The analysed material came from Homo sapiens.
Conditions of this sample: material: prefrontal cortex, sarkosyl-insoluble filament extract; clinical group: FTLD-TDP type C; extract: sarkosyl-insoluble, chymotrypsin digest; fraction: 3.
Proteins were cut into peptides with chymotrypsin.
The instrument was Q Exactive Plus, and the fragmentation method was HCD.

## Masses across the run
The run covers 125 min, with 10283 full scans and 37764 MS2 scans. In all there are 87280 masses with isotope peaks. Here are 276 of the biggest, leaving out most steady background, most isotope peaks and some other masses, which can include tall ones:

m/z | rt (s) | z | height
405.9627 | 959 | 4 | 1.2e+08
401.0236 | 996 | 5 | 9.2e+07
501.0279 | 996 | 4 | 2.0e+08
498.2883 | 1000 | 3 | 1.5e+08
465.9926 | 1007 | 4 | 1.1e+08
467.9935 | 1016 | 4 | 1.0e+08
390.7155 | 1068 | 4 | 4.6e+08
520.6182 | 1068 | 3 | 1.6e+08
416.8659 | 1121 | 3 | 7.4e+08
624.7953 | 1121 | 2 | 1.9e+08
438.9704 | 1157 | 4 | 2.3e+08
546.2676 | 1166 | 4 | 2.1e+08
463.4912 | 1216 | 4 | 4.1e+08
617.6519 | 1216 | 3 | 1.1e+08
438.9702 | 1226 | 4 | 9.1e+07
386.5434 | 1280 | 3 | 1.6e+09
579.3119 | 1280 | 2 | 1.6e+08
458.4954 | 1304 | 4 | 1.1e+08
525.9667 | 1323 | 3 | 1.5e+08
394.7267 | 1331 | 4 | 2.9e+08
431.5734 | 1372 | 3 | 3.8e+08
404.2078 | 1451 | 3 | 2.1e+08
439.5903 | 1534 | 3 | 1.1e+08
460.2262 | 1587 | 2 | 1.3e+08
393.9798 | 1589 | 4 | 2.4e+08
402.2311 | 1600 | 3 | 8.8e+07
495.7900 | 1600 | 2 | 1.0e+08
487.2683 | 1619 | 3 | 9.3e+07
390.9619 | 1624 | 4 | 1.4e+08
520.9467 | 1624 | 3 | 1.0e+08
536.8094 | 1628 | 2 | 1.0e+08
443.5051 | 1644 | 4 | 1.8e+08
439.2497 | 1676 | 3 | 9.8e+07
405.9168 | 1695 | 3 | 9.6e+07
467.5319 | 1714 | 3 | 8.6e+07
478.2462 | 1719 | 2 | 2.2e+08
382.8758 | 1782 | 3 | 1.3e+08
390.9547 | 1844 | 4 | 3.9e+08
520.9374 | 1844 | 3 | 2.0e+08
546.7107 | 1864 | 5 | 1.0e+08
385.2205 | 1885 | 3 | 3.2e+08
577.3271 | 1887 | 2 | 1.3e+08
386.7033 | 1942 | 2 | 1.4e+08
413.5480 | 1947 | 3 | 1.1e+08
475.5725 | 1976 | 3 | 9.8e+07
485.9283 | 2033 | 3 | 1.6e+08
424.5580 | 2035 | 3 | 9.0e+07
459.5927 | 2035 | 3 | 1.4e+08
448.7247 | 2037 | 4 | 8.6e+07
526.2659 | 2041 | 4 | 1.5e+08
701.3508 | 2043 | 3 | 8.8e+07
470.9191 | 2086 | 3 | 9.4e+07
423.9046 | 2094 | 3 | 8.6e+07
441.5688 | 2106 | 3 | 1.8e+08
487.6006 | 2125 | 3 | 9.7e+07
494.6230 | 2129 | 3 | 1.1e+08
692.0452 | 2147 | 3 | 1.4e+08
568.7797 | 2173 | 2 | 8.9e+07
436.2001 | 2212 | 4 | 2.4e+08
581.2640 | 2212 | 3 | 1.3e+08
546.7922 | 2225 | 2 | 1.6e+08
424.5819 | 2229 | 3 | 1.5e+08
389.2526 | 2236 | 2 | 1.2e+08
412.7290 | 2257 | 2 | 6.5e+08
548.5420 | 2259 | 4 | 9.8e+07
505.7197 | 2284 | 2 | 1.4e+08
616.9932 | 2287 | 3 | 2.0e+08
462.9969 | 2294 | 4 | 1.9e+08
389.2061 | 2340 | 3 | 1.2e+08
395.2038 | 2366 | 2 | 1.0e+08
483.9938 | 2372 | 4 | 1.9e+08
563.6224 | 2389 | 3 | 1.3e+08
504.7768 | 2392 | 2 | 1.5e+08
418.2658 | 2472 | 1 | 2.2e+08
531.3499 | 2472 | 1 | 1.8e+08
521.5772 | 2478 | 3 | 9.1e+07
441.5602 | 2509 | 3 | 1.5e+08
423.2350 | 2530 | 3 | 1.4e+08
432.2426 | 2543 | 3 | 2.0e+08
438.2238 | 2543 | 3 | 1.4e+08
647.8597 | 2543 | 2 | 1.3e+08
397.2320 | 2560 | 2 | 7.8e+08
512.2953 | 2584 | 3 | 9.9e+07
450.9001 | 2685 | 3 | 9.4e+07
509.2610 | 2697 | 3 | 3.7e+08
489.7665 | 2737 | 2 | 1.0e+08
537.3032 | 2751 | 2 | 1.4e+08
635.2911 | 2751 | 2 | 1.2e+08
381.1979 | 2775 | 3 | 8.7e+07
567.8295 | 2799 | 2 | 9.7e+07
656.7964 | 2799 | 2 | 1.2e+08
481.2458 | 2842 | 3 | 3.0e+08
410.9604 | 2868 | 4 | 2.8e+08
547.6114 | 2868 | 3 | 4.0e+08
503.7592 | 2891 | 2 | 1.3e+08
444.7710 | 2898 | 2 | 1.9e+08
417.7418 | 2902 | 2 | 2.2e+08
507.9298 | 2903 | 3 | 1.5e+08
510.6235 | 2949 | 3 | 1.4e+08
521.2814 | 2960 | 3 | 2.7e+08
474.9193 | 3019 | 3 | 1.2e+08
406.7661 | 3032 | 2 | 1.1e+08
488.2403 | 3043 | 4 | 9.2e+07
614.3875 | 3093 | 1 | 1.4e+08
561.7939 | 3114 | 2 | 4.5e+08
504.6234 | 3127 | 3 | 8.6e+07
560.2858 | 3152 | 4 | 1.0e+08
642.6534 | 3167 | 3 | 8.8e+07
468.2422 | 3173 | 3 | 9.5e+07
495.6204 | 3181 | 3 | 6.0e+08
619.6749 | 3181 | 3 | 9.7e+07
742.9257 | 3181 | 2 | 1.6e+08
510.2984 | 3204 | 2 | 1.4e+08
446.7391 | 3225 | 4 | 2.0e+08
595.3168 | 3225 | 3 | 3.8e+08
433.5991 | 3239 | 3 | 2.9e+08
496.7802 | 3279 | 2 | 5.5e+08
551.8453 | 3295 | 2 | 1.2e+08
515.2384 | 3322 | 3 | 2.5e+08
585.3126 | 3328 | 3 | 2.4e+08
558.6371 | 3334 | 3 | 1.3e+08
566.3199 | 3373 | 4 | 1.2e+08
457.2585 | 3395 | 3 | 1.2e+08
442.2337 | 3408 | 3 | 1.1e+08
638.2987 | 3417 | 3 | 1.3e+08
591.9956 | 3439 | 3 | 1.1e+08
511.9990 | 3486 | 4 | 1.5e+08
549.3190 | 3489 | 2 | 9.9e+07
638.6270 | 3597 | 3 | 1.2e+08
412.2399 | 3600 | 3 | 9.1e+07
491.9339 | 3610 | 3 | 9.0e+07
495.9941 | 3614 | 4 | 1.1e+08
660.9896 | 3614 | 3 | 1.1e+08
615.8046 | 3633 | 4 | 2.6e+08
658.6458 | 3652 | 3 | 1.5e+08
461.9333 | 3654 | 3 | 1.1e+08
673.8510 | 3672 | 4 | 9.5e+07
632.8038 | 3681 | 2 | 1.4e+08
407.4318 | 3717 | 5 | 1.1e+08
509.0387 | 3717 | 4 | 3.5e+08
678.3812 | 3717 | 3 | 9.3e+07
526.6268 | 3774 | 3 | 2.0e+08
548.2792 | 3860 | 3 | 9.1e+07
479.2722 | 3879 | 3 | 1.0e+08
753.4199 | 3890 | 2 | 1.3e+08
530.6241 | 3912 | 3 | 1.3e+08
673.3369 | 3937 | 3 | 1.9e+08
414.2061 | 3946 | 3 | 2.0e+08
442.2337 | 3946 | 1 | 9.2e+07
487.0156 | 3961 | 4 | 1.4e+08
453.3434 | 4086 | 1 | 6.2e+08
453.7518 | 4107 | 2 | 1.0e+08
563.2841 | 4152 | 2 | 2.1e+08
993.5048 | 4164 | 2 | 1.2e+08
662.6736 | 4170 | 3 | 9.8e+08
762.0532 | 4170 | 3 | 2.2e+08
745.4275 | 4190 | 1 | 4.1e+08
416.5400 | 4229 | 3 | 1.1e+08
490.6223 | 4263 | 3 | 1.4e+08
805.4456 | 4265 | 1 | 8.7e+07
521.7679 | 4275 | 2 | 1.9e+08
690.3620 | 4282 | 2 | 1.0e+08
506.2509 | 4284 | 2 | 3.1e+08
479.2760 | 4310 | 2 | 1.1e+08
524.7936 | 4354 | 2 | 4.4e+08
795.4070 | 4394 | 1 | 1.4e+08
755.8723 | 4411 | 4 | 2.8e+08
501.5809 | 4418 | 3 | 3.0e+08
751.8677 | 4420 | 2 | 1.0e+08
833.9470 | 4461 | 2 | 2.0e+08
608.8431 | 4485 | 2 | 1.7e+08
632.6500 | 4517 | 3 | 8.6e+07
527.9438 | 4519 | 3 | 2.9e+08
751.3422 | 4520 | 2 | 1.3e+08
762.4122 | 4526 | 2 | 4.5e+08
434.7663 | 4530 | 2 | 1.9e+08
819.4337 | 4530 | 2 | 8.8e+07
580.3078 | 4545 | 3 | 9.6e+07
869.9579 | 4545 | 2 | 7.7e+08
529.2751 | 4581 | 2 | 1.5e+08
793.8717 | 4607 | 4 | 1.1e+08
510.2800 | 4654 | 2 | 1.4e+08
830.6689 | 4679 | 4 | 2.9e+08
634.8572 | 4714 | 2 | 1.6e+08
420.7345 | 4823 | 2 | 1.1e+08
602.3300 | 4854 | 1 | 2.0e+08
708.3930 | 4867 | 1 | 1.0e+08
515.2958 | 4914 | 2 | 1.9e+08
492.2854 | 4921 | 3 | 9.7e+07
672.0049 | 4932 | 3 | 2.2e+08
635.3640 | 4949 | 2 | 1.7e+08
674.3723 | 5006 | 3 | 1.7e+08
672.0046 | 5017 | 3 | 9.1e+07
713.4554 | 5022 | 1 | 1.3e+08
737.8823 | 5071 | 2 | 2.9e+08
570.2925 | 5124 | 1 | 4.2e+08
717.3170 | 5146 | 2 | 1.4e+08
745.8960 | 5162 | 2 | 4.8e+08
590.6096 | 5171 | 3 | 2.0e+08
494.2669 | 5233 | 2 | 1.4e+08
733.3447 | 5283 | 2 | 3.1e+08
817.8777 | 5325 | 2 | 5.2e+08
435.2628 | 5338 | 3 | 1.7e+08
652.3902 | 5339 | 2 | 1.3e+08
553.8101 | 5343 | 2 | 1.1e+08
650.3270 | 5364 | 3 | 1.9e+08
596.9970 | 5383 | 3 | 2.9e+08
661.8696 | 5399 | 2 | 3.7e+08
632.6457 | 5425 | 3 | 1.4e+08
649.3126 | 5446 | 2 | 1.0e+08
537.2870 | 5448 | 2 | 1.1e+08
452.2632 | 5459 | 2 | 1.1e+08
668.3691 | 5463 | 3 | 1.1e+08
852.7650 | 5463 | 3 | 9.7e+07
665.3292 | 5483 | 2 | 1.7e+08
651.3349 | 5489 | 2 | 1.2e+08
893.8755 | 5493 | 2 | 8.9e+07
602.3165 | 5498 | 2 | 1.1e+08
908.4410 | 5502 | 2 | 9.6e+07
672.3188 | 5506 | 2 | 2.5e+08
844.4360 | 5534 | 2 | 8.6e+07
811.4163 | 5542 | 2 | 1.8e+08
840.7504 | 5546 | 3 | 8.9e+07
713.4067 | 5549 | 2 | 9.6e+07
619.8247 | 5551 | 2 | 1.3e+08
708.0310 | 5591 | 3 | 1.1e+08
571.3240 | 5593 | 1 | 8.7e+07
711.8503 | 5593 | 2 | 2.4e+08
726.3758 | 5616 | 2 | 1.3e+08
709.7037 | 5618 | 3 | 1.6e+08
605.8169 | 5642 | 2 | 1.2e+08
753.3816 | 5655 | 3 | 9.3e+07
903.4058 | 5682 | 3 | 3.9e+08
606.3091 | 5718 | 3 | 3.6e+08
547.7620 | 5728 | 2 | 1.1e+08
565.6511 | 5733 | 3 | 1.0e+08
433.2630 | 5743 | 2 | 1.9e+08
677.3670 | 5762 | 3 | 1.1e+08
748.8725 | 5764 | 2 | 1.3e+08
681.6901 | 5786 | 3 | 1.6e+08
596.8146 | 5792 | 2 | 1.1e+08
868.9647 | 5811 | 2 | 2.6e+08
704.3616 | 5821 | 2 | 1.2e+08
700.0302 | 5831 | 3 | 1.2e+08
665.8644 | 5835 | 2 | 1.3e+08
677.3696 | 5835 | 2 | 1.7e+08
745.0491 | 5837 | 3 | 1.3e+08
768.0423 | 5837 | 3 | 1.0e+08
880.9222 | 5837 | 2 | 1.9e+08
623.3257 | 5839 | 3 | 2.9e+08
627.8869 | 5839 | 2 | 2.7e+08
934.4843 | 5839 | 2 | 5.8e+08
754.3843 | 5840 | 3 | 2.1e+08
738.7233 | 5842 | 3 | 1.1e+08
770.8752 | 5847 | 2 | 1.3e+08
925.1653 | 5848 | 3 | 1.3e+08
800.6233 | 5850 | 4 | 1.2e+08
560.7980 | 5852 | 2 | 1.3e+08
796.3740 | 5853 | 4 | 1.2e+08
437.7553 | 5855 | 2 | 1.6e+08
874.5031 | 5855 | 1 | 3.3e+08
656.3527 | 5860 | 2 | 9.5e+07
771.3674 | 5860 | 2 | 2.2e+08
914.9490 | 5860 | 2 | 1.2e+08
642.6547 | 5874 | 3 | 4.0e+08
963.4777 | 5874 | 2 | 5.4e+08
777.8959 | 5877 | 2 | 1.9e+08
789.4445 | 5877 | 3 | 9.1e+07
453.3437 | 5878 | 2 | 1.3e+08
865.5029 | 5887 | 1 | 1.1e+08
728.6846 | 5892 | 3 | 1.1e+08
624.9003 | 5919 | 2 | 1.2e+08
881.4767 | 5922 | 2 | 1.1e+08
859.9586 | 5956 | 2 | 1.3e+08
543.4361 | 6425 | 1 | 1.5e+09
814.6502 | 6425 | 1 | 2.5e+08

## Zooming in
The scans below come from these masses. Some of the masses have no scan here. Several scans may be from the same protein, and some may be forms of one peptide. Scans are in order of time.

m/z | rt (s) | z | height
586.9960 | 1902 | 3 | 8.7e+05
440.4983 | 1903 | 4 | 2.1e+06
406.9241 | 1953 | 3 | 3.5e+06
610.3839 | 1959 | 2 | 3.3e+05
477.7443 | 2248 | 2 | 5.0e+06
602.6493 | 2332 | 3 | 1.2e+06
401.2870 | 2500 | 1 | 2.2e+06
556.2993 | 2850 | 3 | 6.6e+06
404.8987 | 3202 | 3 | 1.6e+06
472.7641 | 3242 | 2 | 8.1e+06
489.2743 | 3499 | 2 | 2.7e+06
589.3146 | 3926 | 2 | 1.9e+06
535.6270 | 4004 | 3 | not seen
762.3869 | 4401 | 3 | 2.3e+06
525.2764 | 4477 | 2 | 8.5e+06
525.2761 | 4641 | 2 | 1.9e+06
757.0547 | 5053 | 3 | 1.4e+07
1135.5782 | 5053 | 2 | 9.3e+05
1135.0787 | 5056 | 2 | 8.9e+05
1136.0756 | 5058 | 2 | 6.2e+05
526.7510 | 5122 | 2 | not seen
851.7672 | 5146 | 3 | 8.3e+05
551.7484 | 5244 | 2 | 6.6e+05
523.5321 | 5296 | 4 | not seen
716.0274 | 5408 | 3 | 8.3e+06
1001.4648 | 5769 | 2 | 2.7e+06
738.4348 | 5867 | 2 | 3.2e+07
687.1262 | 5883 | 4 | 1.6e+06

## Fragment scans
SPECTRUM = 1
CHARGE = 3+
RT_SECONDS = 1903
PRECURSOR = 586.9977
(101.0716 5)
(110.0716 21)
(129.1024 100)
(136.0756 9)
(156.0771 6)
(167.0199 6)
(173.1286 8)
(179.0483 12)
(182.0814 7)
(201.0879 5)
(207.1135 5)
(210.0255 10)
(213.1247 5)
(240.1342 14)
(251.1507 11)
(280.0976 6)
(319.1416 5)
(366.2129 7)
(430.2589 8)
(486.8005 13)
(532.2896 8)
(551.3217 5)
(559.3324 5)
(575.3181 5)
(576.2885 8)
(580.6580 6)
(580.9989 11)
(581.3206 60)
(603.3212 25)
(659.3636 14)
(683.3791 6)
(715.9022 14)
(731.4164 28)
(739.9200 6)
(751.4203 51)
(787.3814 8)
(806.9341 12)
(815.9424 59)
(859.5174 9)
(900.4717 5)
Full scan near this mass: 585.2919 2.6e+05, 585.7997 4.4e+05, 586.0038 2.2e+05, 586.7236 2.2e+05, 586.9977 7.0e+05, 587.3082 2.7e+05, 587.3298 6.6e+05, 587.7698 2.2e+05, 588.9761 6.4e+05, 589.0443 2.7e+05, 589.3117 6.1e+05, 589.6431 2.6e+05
Call: KEALSEEIKKAQRTGA
Reliability: 0.99
Could also be: none close
From: Guanylate kinase (GUK1, Q16774)
Fragment annotation: 101.07 -> immonium Q; 201.09 -> int(EA); 213.12 -> b4-NH3++; 240.13 -> b2-H2O; 366.21 -> y7++; 430.26 -> y8++; 486.80 -> y9++; 532.29 -> y5; 551.32 -> y10++; 581.00 -> precursor-H2O+++; 581.32 -> precursor-NH3+++; 603.32 -> y6; 659.36 -> y12++; 715.90 -> y13++; 731.42 -> y7; 751.42 -> y14++; 787.38 -> b7; 806.93 -> y15-H2O++; 815.94 -> y15++; 859.52 -> y8; 900.47 -> b8

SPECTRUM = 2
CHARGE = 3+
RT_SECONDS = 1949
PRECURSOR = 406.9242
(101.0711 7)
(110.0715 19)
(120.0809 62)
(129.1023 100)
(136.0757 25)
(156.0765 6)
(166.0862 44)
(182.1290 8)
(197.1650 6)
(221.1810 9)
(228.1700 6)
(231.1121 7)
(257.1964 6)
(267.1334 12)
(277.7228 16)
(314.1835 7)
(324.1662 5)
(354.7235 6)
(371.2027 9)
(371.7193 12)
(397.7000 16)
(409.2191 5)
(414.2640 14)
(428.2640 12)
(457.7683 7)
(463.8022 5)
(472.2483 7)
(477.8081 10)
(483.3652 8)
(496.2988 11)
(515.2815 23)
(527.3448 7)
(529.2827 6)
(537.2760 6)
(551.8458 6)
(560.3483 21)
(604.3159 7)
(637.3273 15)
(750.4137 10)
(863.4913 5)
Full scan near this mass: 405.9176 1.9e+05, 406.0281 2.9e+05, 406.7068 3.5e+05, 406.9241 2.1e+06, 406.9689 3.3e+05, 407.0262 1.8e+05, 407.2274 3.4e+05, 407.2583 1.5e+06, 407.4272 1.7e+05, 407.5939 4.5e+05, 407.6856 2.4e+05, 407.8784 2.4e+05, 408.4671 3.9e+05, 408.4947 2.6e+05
Call: VKKILGNKATF
Reliability: 0.99
Could also be: none close
From: Ankyrin-2 (ANK2, Q01484) (or a close relative)
Fragment annotation: 120.08 -> immonium F; 166.09 -> y1; 228.17 -> b2; 267.13 -> y2; 314.18 -> int(NKA); 371.20 -> int(GNKA); 483.37 -> int(KKIL); 496.30 -> y9++; 527.34 -> b10++; 560.35 -> y10++; 637.33 -> y6; 750.41 -> y7; 863.49 -> y8

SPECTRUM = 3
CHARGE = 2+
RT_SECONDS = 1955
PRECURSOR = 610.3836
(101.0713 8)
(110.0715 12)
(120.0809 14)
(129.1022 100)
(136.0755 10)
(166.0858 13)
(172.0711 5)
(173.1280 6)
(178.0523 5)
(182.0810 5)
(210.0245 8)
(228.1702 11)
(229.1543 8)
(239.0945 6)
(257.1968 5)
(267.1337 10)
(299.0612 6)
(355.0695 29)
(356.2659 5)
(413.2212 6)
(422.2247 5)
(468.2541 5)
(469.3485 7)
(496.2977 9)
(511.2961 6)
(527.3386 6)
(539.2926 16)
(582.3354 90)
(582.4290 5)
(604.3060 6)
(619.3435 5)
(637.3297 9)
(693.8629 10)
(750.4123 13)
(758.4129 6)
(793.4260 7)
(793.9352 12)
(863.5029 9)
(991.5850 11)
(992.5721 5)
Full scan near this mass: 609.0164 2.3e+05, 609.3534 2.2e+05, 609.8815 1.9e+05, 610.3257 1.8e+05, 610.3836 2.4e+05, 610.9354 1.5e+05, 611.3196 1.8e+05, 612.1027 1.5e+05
Call: VKKILGNKATF selected as M+1
Reliability: 0.99
Could also be: none close
From: Ankyrin-2 (ANK2, Q01484) (or a close relative)
Fragment annotation: 120.08 -> immonium F; 166.09 -> y1; 228.17 -> b2; 267.13 -> y2; 356.27 -> b3; 469.35 -> b4; 496.30 -> y9++; 527.34 -> b10++; 582.43 -> b5; 637.33 -> y6; 750.41 -> y7; 863.50 -> y8; 991.59 -> y9

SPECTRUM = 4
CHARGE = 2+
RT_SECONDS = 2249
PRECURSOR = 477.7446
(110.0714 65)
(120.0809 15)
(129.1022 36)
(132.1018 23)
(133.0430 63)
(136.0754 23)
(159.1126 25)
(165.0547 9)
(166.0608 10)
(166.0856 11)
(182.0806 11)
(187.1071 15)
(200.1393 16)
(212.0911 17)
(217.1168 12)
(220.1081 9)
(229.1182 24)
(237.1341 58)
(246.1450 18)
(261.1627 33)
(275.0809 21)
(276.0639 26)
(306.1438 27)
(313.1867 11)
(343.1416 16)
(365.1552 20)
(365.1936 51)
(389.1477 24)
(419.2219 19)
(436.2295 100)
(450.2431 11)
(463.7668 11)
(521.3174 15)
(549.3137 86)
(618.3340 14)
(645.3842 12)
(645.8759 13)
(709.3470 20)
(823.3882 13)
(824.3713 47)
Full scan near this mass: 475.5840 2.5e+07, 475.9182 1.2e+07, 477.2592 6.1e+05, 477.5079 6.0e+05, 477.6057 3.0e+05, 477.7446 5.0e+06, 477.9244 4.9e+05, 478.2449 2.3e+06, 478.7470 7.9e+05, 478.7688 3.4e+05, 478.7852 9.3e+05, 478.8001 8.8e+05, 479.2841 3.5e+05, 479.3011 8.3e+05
Call: VHQAIC[Carbamidomethyl]NL
Reliability: 0.99
Could also be: none close
From: Ankyrin-2 (ANK2, Q01484)
Fragment annotation: 110.07 -> immonium H; 132.10 -> y1; 133.04 -> immonium C(cam); 229.12 -> y2-NH3; 237.13 -> b2; 246.15 -> y2; 275.08 -> int(C[Carbamidomethyl]N); 313.19 -> int(QAI); 365.19 -> b3; 389.15 -> y3-NH3; 436.23 -> b4; 450.24 -> int(HQAI); 521.32 -> a5; 549.31 -> b5; 709.35 -> b6; 823.39 -> b7

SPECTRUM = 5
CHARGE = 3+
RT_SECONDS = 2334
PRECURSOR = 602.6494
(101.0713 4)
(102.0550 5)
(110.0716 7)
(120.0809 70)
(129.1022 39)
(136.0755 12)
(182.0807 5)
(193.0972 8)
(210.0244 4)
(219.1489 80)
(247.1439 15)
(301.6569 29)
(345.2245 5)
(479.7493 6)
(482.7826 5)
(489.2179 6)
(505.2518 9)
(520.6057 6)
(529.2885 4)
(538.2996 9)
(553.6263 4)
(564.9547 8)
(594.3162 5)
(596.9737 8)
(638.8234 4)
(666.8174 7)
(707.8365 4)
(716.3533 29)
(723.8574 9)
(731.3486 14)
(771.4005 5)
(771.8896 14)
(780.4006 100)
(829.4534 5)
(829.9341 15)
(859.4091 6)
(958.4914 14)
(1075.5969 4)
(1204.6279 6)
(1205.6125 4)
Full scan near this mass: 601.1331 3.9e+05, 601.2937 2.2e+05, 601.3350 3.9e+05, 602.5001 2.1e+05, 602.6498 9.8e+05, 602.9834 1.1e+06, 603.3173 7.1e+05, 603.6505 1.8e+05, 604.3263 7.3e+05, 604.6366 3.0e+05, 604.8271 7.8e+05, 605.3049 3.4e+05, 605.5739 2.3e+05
Call: FVKVRDTTQEPC[Carbamidomethyl]GRL
Reliability: 0.99
Could also be: none close
From: Ankyrin-2 (ANK2, Q01484)
Fragment annotation: 101.07 -> immonium Q; 102.06 -> immonium E; 120.08 -> immonium F; 219.15 -> a2; 247.14 -> b2; 301.66 -> y5++; 345.22 -> y3; 505.25 -> y4; 520.61 -> y13+++; 529.29 -> b9-H2O++; 538.30 -> b9++; 553.63 -> y14+++; 596.97 -> precursor-NH3+++; 666.82 -> y11++; 707.84 -> y12-NH3++; 716.35 -> y12++; 731.35 -> y6; 771.40 -> y13-H2O++; 771.89 -> y13-NH3++; 780.40 -> y13++; 829.45 -> b7-NH3; 829.93 -> y14++; 859.41 -> y7; 1075.60 -> b9; 1204.63 -> b10

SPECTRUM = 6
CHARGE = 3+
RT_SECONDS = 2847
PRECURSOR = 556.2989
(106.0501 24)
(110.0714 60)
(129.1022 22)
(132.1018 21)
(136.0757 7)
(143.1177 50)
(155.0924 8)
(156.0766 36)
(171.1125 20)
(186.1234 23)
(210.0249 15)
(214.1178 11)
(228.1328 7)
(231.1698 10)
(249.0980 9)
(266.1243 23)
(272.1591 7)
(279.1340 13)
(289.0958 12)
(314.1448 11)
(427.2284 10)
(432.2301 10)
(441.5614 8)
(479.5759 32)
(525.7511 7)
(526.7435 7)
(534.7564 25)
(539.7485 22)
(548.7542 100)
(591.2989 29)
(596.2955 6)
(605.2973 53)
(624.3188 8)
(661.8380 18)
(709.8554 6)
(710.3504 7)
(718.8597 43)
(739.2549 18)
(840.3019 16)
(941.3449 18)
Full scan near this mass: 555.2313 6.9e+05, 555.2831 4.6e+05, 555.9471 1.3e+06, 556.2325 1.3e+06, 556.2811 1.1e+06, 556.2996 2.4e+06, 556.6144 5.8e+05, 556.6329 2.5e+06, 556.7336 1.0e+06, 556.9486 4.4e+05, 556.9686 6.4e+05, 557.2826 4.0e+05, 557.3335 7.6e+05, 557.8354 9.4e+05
Call: HQAAQQGHTHIINVL
Reliability: 0.90
Could also be: none close
From: Ankyrin-2 (ANK2, Q01484) (or a close relative)
Fragment annotation: 110.07 -> immonium H; 132.10 -> y1; 186.12 -> int(NV-CO); 214.12 -> int(NV); 228.13 -> int(IN); 231.17 -> y2; 249.10 -> b2-NH3; 266.12 -> b2; 314.14 -> int(QQG); 539.75 -> b10-H2O++; 548.75 -> b10++; 596.30 -> b11-H2O++; 605.30 -> b11++; 661.84 -> b12++; 709.86 -> b13-H2O++; 710.35 -> b13-NH3++; 718.86 -> b13++

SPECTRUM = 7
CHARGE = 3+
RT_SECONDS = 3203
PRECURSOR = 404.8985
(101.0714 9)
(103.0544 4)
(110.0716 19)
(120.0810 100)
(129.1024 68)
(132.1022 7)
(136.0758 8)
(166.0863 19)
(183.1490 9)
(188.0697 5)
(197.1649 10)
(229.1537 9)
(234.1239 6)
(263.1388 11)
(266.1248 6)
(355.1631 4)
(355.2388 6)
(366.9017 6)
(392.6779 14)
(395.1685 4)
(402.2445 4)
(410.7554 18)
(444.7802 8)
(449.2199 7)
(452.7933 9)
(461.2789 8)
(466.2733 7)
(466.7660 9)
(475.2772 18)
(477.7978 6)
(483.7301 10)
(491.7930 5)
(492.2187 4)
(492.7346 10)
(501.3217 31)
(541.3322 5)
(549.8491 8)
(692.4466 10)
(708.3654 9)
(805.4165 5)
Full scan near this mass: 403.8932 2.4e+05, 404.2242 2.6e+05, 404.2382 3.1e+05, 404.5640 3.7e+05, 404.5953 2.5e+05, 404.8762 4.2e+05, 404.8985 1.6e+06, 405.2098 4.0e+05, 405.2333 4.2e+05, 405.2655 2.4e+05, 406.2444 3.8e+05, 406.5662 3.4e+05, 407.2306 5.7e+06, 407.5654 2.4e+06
Call: KIVTIHQEPF selected as M+1
Reliability: 0.90
Could also be: none close
From: Glutamate receptor ionotropic, NMDA 1 (GRIN1, Q05586)
Fragment annotation: 101.07 -> immonium Q; 110.07 -> immonium H; 120.08 -> immonium F; 166.09 -> y1; 263.14 -> y2; 266.12 -> int(HQ); 355.16 -> int(QEP); 395.17 -> int(HQE); 402.24 -> b7-NH3++; 410.76 -> b7++; 466.27 -> b8-H2O++; 466.77 -> b8-NH3++; 475.28 -> b8++; 492.22 -> int(HQEP); 692.45 -> b6

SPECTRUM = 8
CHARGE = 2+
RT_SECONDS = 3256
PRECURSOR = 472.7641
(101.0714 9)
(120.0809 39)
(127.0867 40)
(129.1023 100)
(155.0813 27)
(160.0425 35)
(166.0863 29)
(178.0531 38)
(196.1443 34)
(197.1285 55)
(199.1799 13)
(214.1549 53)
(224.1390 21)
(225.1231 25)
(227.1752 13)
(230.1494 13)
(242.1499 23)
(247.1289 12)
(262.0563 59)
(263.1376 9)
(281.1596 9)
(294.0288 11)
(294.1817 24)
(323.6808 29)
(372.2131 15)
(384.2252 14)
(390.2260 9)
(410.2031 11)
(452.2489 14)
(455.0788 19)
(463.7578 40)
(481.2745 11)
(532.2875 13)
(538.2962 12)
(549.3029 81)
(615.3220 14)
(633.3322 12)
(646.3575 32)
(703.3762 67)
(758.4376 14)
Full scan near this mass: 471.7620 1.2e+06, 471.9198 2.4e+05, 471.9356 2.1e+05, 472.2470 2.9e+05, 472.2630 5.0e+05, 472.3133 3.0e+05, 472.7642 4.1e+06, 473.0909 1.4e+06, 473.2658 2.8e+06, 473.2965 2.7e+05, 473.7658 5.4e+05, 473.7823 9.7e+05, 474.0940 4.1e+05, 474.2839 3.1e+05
Call: QLGPPGTKF
Reliability: 0.99
Could also be: none close
From: Ankyrin-2 (ANK2, Q01484)
Fragment annotation: 101.07 -> a1; 120.08 -> immonium F; 127.09 -> int(GP-CO); 155.08 -> int(GP); 166.09 -> y1; 214.15 -> a2; 224.14 -> b2-H2O; 225.12 -> b2-NH3; 230.15 -> int(TK); 242.15 -> b2; 281.16 -> b3-H2O; 294.18 -> y2; 323.68 -> y6++; 384.23 -> int(PGTK); 390.23 -> b8++; 452.25 -> y4; 463.76 -> precursor-H2O++; 481.27 -> int(PPGTK); 532.29 -> b6-H2O; 549.30 -> y5; 633.33 -> b7-H2O; 646.36 -> y6; 703.38 -> y7

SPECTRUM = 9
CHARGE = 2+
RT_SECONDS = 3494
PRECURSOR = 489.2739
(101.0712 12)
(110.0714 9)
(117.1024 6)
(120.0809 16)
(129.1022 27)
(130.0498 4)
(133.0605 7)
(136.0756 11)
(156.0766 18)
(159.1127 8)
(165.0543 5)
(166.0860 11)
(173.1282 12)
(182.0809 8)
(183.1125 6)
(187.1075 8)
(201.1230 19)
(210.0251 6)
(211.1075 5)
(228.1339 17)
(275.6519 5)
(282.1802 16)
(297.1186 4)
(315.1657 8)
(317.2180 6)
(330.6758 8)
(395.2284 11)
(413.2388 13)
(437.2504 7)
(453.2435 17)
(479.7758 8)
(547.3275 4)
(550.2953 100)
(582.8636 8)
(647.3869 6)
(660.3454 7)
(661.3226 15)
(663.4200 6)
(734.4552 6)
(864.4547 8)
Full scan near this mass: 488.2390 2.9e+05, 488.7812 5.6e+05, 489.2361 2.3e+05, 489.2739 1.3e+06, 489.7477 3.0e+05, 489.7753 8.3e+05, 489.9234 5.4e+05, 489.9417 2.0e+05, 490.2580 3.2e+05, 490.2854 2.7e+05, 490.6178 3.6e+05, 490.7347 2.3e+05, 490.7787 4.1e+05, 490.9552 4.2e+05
Call: ISVQPPSLH
Reliability: 0.99
Could also be: none close
From: Guanylate kinase (GUK1, Q16774)
Fragment annotation: 101.07 -> immonium Q; 110.07 -> immonium H; 156.08 -> y1; 159.11 -> int(SV-CO); 173.13 -> a2; 183.11 -> b2-H2O; 187.11 -> int(SV); 201.12 -> b2; 228.13 -> int(VQ); 275.65 -> y5++; 282.18 -> b3-H2O; 315.17 -> int(SVQ); 330.68 -> y6-H2O++; 395.23 -> int(PPSL); 453.24 -> y4; 550.30 -> y5; 660.35 -> y6-H2O; 661.32 -> y6-NH3; 864.45 -> y8

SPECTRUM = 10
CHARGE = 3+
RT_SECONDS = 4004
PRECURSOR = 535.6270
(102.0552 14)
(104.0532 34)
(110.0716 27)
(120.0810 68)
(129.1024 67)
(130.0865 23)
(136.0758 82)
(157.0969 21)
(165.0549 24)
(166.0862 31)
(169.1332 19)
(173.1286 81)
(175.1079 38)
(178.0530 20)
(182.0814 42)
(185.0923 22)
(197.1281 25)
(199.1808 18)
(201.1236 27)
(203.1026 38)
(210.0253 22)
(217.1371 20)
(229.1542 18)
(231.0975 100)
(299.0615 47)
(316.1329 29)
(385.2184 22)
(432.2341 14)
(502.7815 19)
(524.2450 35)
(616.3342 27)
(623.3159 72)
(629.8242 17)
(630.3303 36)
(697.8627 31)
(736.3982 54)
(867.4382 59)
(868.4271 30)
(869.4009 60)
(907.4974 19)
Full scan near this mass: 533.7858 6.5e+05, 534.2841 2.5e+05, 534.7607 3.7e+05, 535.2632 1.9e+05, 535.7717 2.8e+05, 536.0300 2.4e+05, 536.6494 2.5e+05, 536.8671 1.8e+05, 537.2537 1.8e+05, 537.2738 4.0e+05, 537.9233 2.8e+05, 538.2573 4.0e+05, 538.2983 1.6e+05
Call: KSHLVNEVPVLASPD
Reliability: 0.60
Could also be: none close
From: Ankyrin-2 (ANK2, Q01484), if the peptide is right
Fragment annotation: 102.06 -> immonium E; 110.07 -> immonium H; 231.10 -> y2; 502.78 -> b9++; 907.50 -> b8

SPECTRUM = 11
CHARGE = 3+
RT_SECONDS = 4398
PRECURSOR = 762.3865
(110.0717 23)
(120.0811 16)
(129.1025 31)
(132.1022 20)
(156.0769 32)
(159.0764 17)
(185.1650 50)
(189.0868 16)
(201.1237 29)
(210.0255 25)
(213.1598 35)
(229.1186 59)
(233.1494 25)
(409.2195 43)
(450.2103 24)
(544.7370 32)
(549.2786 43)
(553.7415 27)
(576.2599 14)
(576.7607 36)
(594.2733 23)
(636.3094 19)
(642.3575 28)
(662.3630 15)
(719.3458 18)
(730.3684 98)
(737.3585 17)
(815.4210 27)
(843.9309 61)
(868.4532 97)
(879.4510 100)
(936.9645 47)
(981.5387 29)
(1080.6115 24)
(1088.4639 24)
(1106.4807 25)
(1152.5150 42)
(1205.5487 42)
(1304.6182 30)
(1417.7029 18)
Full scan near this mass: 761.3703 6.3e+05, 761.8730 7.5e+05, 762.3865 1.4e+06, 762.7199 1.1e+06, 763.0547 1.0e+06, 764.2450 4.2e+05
Call: LRDSAVM[Oxidation]DDSVVIPSHQVSTL
Reliability: 0.90
Could also be: none close
From: Ankyrin-2 (ANK2, Q01484)
Fragment annotation: 110.07 -> immonium H; 132.10 -> y1; 233.15 -> y2; 450.21 -> int(PSHQ); 544.74 -> b10-H2O++; 549.28 -> int(PSHQV); 553.74 -> b10++; 594.27 -> b11-H2O++; 636.31 -> int(PSHQVS); 642.36 -> b6; 868.45 -> y8; 981.54 -> y9; 1080.61 -> y10; 1088.46 -> b10-H2O; 1106.48 -> b10; 1205.55 -> b11; 1304.62 -> b12; 1417.70 -> b13

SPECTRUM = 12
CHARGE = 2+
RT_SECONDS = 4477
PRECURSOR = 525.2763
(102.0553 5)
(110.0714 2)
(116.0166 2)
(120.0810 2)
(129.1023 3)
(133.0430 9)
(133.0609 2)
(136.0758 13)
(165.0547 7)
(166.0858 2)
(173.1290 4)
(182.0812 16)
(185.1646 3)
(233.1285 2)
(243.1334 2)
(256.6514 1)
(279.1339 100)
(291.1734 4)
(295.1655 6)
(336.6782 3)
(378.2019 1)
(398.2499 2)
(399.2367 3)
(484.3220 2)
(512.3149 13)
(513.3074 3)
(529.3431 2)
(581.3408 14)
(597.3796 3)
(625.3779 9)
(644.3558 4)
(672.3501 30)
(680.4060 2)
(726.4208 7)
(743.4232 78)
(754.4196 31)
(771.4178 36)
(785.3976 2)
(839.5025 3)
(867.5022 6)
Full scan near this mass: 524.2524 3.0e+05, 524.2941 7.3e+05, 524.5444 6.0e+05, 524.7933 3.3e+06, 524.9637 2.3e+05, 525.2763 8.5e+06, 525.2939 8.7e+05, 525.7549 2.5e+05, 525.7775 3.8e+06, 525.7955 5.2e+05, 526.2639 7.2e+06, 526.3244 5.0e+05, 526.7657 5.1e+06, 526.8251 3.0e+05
Call: RELIC[Carbamidomethyl]VPY
Reliability: 0.50
Could also be: REIIC[Carbamidomethyl]VPY (0.50)
I/L variants: identical fragment masses.
From: Ankyrin-2 (ANK2, Q01484) (or a close relative)
Fragment annotation (top candidate): 102.06 -> immonium E; 133.04 -> immonium C(cam); 136.08 -> immonium Y; 182.08 -> y1; 243.13 -> int(EL); 279.13 -> y2; 336.68 -> b5++; 378.20 -> y3; 399.24 -> b3; 484.32 -> a4; 512.31 -> b4; 644.36 -> a5; 672.35 -> b5; 743.42 -> a6; 771.42 -> b6

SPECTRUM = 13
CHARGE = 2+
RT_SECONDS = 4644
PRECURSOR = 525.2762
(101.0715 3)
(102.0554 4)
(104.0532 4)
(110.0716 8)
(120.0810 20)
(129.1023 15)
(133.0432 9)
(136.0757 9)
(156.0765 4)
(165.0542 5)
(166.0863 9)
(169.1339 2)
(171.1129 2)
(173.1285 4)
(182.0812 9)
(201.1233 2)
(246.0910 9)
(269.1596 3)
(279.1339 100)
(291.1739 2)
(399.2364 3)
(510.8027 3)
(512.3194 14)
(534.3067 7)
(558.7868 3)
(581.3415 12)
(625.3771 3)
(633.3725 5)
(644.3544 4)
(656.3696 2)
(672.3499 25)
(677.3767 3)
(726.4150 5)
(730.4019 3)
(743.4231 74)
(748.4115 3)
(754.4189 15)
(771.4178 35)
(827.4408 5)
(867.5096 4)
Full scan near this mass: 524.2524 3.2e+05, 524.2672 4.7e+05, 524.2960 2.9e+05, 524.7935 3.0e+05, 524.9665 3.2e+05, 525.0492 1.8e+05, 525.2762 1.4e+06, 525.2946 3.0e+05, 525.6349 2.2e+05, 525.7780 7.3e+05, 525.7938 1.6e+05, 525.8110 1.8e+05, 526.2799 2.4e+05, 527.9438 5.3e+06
Call: REIIC[Carbamidomethyl]VPY
Reliability: 0.50
Could also be: RELIC[Carbamidomethyl]VPY (0.50)
I/L variants: identical fragment masses.
From: Ankyrin-2 (ANK2, Q01484) (or a close relative)
Fragment annotation (top candidate): 102.06 -> immonium E; 133.04 -> immonium C(cam); 136.08 -> immonium Y; 182.08 -> y1; 279.13 -> y2; 399.24 -> b3; 512.32 -> b4; 644.35 -> a5; 672.35 -> b5; 743.42 -> a6; 771.42 -> b6

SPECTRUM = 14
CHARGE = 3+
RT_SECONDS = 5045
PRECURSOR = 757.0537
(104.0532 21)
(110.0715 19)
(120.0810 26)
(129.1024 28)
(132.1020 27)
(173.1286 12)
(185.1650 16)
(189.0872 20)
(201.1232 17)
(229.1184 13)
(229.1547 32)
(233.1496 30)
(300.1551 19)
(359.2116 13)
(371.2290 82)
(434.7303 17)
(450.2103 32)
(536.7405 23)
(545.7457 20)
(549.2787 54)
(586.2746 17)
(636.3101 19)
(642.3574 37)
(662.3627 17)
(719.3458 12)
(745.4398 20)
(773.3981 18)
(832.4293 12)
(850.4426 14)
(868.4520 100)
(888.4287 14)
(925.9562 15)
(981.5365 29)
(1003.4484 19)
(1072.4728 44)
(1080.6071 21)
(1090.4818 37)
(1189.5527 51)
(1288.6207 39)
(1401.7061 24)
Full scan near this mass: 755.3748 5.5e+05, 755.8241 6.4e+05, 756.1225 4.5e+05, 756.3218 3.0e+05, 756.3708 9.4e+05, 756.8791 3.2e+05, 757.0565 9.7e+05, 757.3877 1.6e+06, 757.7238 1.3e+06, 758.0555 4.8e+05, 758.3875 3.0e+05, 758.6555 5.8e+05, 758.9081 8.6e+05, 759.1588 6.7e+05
Against scan 11, the neutral mass is about 16.00 Da lighter. Shared peaks include scan 11's b6, y1, y2, y8, y9 and y10. Shifted by that mass, divided by the ion's charge: scan 11's b10 to 1090.48, b10++ to 545.75, b11 to 1189.55, b12 to 1288.62, b13 to 1401.71.
Call: LRDSAVMDDSVVIPSHQVSTL
Reliability: 0.99
Could also be: none close
From: Ankyrin-2 (ANK2, Q01484)
Fragment annotation: 104.05 -> immonium M; 110.07 -> immonium H; 132.10 -> y1; 189.09 -> int(ST); 233.15 -> y2; 434.73 -> y8++; 450.21 -> int(PSHQ); 536.74 -> b10-H2O++; 545.75 -> b10++; 549.28 -> int(PSHQV); 586.27 -> b11-H2O++; 636.31 -> int(PSHQVS); 642.36 -> b6; 773.40 -> b7; 850.44 -> y8-H2O; 868.45 -> y8; 888.43 -> b8; 925.96 -> b17++; 981.54 -> y9; 1003.45 -> b9; 1072.47 -> b10-H2O; 1080.61 -> y10; 1090.48 -> b10; 1189.55 -> b11; 1288.62 -> b12; 1401.71 -> b13

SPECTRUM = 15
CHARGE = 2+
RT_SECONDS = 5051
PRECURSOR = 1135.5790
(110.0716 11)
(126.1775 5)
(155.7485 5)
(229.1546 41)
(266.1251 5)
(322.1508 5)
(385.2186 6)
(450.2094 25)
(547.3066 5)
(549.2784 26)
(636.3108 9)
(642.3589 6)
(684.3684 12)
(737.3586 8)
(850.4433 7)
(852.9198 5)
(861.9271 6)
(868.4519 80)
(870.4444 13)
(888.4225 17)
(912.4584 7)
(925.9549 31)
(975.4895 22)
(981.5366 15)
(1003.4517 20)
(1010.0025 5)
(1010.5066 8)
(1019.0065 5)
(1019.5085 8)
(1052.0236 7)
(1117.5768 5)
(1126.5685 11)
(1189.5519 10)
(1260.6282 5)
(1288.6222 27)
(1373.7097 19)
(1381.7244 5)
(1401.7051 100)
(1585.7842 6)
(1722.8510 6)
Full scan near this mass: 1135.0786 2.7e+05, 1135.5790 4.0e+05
Call: LRDSAVMDDSVVIPSHQVSTL selected as M+1
Reliability: 0.99
Could also be: none close
From: Ankyrin-2 (ANK2, Q01484)
Fragment annotation: 110.07 -> immonium H; 266.13 -> int(HQ); 322.15 -> int(PSH); 385.22 -> b3; 450.21 -> int(PSHQ); 547.31 -> y5; 549.28 -> int(PSHQV); 636.31 -> int(PSHQVS); 642.36 -> b6; 684.37 -> y6; 850.44 -> y8-H2O; 852.92 -> b16-H2O++; 861.93 -> b16++; 868.45 -> y8; 888.42 -> b8; 925.95 -> b17++; 975.49 -> b18++; 981.54 -> y9; 1003.45 -> b9; 1010.00 -> b19-H2O++; 1010.51 -> b19-H2O++ M+1; 1019.01 -> b19++; 1019.51 -> b19++ M+1; 1126.57 -> precursor-NH3++; 1189.55 -> b11; 1260.63 -> a12; 1288.62 -> b12; 1373.71 -> a13; 1381.72 -> y13; 1401.71 -> b13; 1585.78 -> b15; 1722.85 -> b16

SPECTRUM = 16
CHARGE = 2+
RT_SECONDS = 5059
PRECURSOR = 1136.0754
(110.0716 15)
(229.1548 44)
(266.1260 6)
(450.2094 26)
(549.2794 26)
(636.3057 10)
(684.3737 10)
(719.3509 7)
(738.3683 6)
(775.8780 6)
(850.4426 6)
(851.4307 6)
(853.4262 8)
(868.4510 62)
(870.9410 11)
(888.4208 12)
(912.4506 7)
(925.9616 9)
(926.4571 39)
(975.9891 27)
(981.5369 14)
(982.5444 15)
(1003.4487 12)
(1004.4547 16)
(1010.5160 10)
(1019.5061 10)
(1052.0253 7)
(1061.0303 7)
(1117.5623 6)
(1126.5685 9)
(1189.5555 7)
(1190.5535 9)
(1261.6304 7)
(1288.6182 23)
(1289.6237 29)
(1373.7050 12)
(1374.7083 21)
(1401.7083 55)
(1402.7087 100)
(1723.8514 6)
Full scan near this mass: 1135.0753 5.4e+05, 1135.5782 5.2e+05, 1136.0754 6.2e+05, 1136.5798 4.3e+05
Call: LRDSAVMDDSVVIPSHQVSTL selected as M+2
Reliability: 0.90
Could also be: none close
From: Ankyrin-2 (ANK2, Q01484)
Fragment annotation: 110.07 -> immonium H; 450.21 -> int(PSHQ); 549.28 -> int(PSHQV); 636.31 -> b12-NH3++; 684.37 -> y6; 850.44 -> y8-H2O; 851.43 -> y8-NH3; 853.43 -> b16-NH3++; 868.45 -> y8; 888.42 -> b8; 925.96 -> b17++; 926.46 -> b17++ M+1; 981.54 -> y9; 982.54 -> y9 M+1; 1003.45 -> b9; 1004.45 -> b9 M+1; 1061.03 -> b20-NH3++; 1126.57 -> precursor-NH3++; 1189.56 -> b11; 1190.55 -> b11 M+1; 1288.62 -> b12; 1289.62 -> b12 M+1; 1373.71 -> a13; 1374.71 -> a13 M+1; 1401.71 -> b13; 1402.71 -> b13 M+1

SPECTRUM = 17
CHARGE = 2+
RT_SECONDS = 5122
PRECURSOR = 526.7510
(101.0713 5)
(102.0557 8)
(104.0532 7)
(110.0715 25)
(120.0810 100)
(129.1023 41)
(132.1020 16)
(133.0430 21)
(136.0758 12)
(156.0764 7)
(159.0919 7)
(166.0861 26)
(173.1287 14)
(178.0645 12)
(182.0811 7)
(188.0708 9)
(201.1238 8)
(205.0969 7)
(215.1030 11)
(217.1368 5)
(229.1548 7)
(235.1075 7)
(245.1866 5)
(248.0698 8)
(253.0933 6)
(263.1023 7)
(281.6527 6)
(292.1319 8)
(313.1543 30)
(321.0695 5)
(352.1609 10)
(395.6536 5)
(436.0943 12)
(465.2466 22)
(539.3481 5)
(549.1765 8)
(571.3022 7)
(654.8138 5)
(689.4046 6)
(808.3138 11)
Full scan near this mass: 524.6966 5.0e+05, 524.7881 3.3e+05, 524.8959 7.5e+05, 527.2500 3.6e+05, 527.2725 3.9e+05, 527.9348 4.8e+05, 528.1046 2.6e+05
Call: C[Carbamidomethyl]C[Carbamidomethyl]DLKMLI
Reliability: 0.99
Could also be: none close
From: Mitochondrial carrier homolog 2 (MTCH2, Q9Y6C9)
Fragment annotation: 104.05 -> immonium M; 132.10 -> y1; 133.04 -> a1; 245.19 -> y2; 321.07 -> b2; 395.65 -> b6-H2O++; 436.09 -> b3; 549.18 -> b4; 808.31 -> b6

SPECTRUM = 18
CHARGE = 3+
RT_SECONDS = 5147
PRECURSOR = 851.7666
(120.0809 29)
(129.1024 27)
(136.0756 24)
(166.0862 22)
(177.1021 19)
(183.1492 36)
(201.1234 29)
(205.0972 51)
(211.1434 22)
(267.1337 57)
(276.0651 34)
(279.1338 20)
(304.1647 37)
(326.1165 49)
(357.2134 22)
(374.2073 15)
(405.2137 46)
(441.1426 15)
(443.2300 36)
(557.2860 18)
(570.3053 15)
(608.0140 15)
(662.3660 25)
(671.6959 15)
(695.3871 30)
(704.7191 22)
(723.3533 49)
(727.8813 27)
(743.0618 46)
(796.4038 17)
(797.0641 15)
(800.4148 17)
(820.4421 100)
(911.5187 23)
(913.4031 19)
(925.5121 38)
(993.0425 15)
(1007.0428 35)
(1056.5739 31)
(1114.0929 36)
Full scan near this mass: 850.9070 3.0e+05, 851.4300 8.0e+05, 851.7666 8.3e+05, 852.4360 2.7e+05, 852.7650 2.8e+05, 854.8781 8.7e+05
Call: AEVARSRDVEVLEGKPIYVDC[Carbamidomethyl]F selected as M+1
Reliability: 0.90
Could also be: none close
From: Ankyrin-2 (ANK2, Q01484)
Fragment annotation: 120.08 -> immonium F; 136.08 -> immonium Y; 166.09 -> y1; 183.15 -> int(PI-CO); 211.14 -> int(PI); 276.07 -> int(DC[Carbamidomethyl]); 326.12 -> y2; 374.21 -> int(PIY); 441.14 -> y3; 443.23 -> b8++; 557.29 -> b10++; 727.88 -> b13++; 820.44 -> b15++; 913.40 -> y7; 925.51 -> b17++; 1007.04 -> b18++; 1056.57 -> b19++; 1114.09 -> b20++

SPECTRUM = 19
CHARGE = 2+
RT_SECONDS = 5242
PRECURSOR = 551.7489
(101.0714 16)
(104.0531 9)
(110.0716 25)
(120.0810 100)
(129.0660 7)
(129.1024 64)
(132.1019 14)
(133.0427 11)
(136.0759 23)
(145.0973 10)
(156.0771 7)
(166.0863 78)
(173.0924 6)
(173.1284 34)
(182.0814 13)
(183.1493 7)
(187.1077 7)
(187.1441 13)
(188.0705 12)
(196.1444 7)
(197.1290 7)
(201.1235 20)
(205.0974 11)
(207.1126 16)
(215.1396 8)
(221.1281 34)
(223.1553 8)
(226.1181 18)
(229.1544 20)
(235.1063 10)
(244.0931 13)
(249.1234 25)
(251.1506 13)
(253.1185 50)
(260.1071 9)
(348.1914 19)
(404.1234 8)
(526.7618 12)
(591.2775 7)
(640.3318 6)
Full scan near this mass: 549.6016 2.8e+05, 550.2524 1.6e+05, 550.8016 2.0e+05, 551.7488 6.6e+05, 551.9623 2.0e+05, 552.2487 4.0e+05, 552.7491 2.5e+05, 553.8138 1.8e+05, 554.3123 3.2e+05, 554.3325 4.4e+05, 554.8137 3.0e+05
Call: TFVNEC[Carbamidomethyl]VSF
Reliability: 0.90
Could also be: none close
From: Ankyrin-2 (ANK2, Q01484)
Fragment annotation: 120.08 -> immonium F; 133.04 -> immonium C(cam); 166.09 -> y1; 187.11 -> int(VS); 221.13 -> a2; 235.11 -> y2-H2O; 244.09 -> int(NE); 249.12 -> b2; 253.12 -> y2; 260.11 -> int(C[Carbamidomethyl]V); 348.19 -> b3; 404.12 -> int(NEC[Carbamidomethyl]); 591.28 -> b5

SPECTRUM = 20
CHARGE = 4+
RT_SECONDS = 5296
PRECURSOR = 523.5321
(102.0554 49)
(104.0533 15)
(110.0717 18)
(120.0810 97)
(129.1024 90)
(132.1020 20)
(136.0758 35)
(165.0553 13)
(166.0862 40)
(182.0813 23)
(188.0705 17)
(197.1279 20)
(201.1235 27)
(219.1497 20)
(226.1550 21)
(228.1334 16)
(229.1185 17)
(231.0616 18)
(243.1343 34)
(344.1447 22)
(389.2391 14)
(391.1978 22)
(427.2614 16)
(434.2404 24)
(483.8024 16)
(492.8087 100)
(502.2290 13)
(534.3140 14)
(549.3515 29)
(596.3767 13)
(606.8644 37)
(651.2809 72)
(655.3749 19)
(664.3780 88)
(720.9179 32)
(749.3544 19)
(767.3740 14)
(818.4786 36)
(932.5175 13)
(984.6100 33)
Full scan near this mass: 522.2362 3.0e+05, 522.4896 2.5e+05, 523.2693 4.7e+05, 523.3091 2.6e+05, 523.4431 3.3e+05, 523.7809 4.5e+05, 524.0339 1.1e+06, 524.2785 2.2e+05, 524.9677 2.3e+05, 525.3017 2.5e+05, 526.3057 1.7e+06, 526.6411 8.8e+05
Call: KFDMELDDLPKEKLKEL
Reliability: 0.99
Could also be: none close
From: Mitogen-activated protein kinase 1 (MAPK1, P28482)
Fragment annotation: 102.06 -> immonium E; 104.05 -> immonium M; 120.08 -> immonium F; 132.10 -> y1; 201.12 -> int(LD-CO); 226.16 -> int(PK); 229.12 -> int(LD); 231.06 -> int(DD); 243.13 -> y2-H2O; 344.14 -> int(LDD); 389.24 -> y3; 391.20 -> b3; 483.80 -> y8-H2O++; 492.81 -> y8++; 549.35 -> y9++; 596.38 -> int(PKEKL); 606.86 -> y10++; 651.28 -> b5; 655.37 -> y11-H2O++; 664.38 -> y11++; 720.92 -> y12++; 984.61 -> y8

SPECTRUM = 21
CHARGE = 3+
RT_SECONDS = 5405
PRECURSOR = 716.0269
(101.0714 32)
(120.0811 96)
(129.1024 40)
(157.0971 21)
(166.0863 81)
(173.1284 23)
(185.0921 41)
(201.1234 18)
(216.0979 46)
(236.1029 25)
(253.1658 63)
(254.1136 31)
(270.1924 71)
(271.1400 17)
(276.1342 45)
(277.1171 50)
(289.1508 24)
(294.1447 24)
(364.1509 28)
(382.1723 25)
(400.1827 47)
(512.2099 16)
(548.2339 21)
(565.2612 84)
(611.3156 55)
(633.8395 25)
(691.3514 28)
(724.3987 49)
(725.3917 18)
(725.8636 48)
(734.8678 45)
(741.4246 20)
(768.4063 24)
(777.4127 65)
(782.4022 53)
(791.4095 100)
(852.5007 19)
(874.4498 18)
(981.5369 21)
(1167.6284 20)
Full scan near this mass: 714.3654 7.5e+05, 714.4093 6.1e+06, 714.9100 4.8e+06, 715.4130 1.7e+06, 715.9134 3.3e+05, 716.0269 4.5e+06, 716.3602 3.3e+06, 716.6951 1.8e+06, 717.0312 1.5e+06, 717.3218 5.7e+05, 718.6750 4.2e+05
Call: LRPEDLKELGDDSLPSSQF
Reliability: 0.99
Could also be: none close
From: Ankyrin-2 (ANK2, Q01484)
Fragment annotation: 101.07 -> immonium Q; 120.08 -> immonium F; 157.10 -> int(PS-CO); 166.09 -> y1; 173.13 -> int(SL-CO); 185.09 -> int(PS); 201.12 -> int(SL); 216.10 -> int(SQ); 253.17 -> b2-NH3; 270.19 -> b2; 276.13 -> y2-H2O; 277.12 -> y2-NH3; 294.14 -> y2; 364.15 -> y3-NH3; 400.18 -> int(PSSQ); 548.23 -> y5-NH3; 565.26 -> y5; 611.32 -> b5; 633.84 -> b11++; 691.35 -> b12++; 724.40 -> b6; 725.86 -> b13-H2O++; 734.87 -> b13++; 782.40 -> b14-H2O++; 791.41 -> b14++; 852.50 -> b7; 874.45 -> b16-H2O++; 981.54 -> b8

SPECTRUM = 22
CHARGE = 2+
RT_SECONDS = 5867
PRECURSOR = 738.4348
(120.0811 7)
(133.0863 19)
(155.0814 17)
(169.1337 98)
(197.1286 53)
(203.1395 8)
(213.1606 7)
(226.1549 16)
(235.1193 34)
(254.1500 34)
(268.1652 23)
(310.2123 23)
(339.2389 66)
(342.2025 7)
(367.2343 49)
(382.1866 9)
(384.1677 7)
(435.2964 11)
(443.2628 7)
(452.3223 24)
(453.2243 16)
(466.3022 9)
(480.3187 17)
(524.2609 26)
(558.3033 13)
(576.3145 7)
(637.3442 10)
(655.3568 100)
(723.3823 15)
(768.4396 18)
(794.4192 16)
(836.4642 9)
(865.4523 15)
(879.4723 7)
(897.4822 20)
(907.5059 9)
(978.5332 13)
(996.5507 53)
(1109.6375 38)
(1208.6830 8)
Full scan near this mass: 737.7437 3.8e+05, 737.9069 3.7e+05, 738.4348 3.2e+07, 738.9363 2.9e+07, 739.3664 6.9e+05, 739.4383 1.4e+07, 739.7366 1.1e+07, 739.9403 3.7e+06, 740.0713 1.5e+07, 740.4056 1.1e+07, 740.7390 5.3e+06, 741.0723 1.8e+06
Call: LGPVIVEIPHFAAL
Reliability: 0.99
Could also be: none close
From: Ankyrin-2 (ANK2, Q01484)
Fragment annotation: 120.08 -> immonium F; 203.14 -> y2; 254.15 -> int(GPV); 268.17 -> b3; 310.21 -> int(PVI); 339.24 -> a4; 342.20 -> int(IVE); 367.23 -> b4; 382.19 -> int(PHF); 452.32 -> a5; 453.22 -> int(PHFA); 480.32 -> b5; 524.26 -> int(PHFAA); 558.30 -> y5; 655.36 -> y6; 768.44 -> y7; 879.47 -> y8-H2O; 897.48 -> y8; 978.53 -> y9-H2O; 996.55 -> y9; 1109.64 -> y10

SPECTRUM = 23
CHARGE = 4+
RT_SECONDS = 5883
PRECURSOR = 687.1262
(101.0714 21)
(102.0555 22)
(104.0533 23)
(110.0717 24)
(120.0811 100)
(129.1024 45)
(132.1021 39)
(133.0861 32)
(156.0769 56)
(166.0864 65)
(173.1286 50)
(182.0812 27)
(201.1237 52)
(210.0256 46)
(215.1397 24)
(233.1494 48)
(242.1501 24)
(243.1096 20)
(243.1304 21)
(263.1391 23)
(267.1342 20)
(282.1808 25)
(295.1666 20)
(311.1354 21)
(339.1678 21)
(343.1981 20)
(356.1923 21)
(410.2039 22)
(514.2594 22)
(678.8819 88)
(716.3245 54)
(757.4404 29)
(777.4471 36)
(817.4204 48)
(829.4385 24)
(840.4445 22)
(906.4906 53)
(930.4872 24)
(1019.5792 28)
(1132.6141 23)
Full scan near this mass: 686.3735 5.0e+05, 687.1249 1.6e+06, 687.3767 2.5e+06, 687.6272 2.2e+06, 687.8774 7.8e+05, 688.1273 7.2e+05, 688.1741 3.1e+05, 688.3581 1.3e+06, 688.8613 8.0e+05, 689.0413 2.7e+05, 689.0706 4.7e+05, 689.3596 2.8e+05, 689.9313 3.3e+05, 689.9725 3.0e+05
Call: ISVVDTLKVVTEEVTTTTTTITEKH
Reliability: 0.60
Could also be: none close
From: Ankyrin-2 (ANK2, Q01484), if the peptide is right
Fragment annotation: 102.06 -> immonium E; 110.07 -> immonium H; 156.08 -> y1; 173.13 -> a2; 201.12 -> b2; 282.18 -> b3-H2O; 356.19 -> y6-NH3++; 514.26 -> y4; 829.44 -> y7; 930.49 -> y8

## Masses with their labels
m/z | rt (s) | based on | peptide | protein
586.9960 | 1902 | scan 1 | KEALSEEIKKAQRTGA | GUK1
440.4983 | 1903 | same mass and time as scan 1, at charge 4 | KEALSEEIKKAQRTGA | GUK1
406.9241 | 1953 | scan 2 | VKKILGNKATF | ANK2 (or a close relative)
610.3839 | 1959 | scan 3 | VKKILGNKATF selected as M+1 | ANK2 (or a close relative)
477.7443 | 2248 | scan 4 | VHQAIC[Carbamidomethyl]NL | ANK2
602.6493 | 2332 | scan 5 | FVKVRDTTQEPC[Carbamidomethyl]GRL | ANK2
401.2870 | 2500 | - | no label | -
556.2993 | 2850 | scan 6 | HQAAQQGHTHIINVL | ANK2 (or a close relative)
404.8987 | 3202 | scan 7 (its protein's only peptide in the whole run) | KIVTIHQEPF selected as M+1 | GRIN1 (rests on one peptide)
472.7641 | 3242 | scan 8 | QLGPPGTKF | ANK2
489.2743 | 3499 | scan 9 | ISVQPPSLH | GUK1
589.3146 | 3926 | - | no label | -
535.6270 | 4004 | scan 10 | KSHLVNEVPVLASPD (uncertain) | ANK2, if the peptide is right
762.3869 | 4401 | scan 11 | LRDSAVM[Oxidation]DDSVVIPSHQVSTL | ANK2
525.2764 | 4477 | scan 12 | RELIC[Carbamidomethyl]VPY (I or L uncertain) | ANK2 (or a close relative)
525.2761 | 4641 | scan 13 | REIIC[Carbamidomethyl]VPY (I or L uncertain) | ANK2 (or a close relative)
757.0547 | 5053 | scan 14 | LRDSAVMDDSVVIPSHQVSTL | ANK2
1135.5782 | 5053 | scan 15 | LRDSAVMDDSVVIPSHQVSTL selected as M+1 | ANK2
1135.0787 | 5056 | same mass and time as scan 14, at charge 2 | LRDSAVMDDSVVIPSHQVSTL | ANK2
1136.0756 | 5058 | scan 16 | LRDSAVMDDSVVIPSHQVSTL selected as M+2 | ANK2
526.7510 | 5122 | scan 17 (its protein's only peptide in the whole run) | C[Carbamidomethyl]C[Carbamidomethyl]DLKMLI | MTCH2 (rests on one peptide)
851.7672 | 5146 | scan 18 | AEVARSRDVEVLEGKPIYVDC[Carbamidomethyl]F selected as M+1 | ANK2
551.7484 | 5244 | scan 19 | TFVNEC[Carbamidomethyl]VSF | ANK2
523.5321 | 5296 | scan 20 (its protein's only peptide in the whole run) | KFDMELDDLPKEKLKEL | MAPK1 (rests on one peptide)
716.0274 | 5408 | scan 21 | LRPEDLKELGDDSLPSSQF | ANK2
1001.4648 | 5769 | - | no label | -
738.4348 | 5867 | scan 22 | LGPVIVEIPHFAAL | ANK2
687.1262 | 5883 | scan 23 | ISVVDTLKVVTEEVTTTTTTITEKH (uncertain) | ANK2, if the peptide is right

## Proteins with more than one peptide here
- Scans 1 and 9: 2 peptides of Guanylate kinase (GUK1, Q16774). These scans cover residues 120-128 and 182-197 of its 197 residues.
- Scans 2, 3, 4, 5, 6, 8, 11, 12, 13, 14, 15, 16, 18, 19, 21 and 22: 12 peptides of Ankyrin-2 (ANK2, Q01484). These scans cover residues 766-780, 862-880, 916-936, 1065-1087, 1206-1216, 1283-1291, 1319-1326, 1365-1386, 1414-1428 and 1441-1448 of its 3957 residues. 4 of the peptides could also come from a close relative. Scans 10 and 23 may belong here too.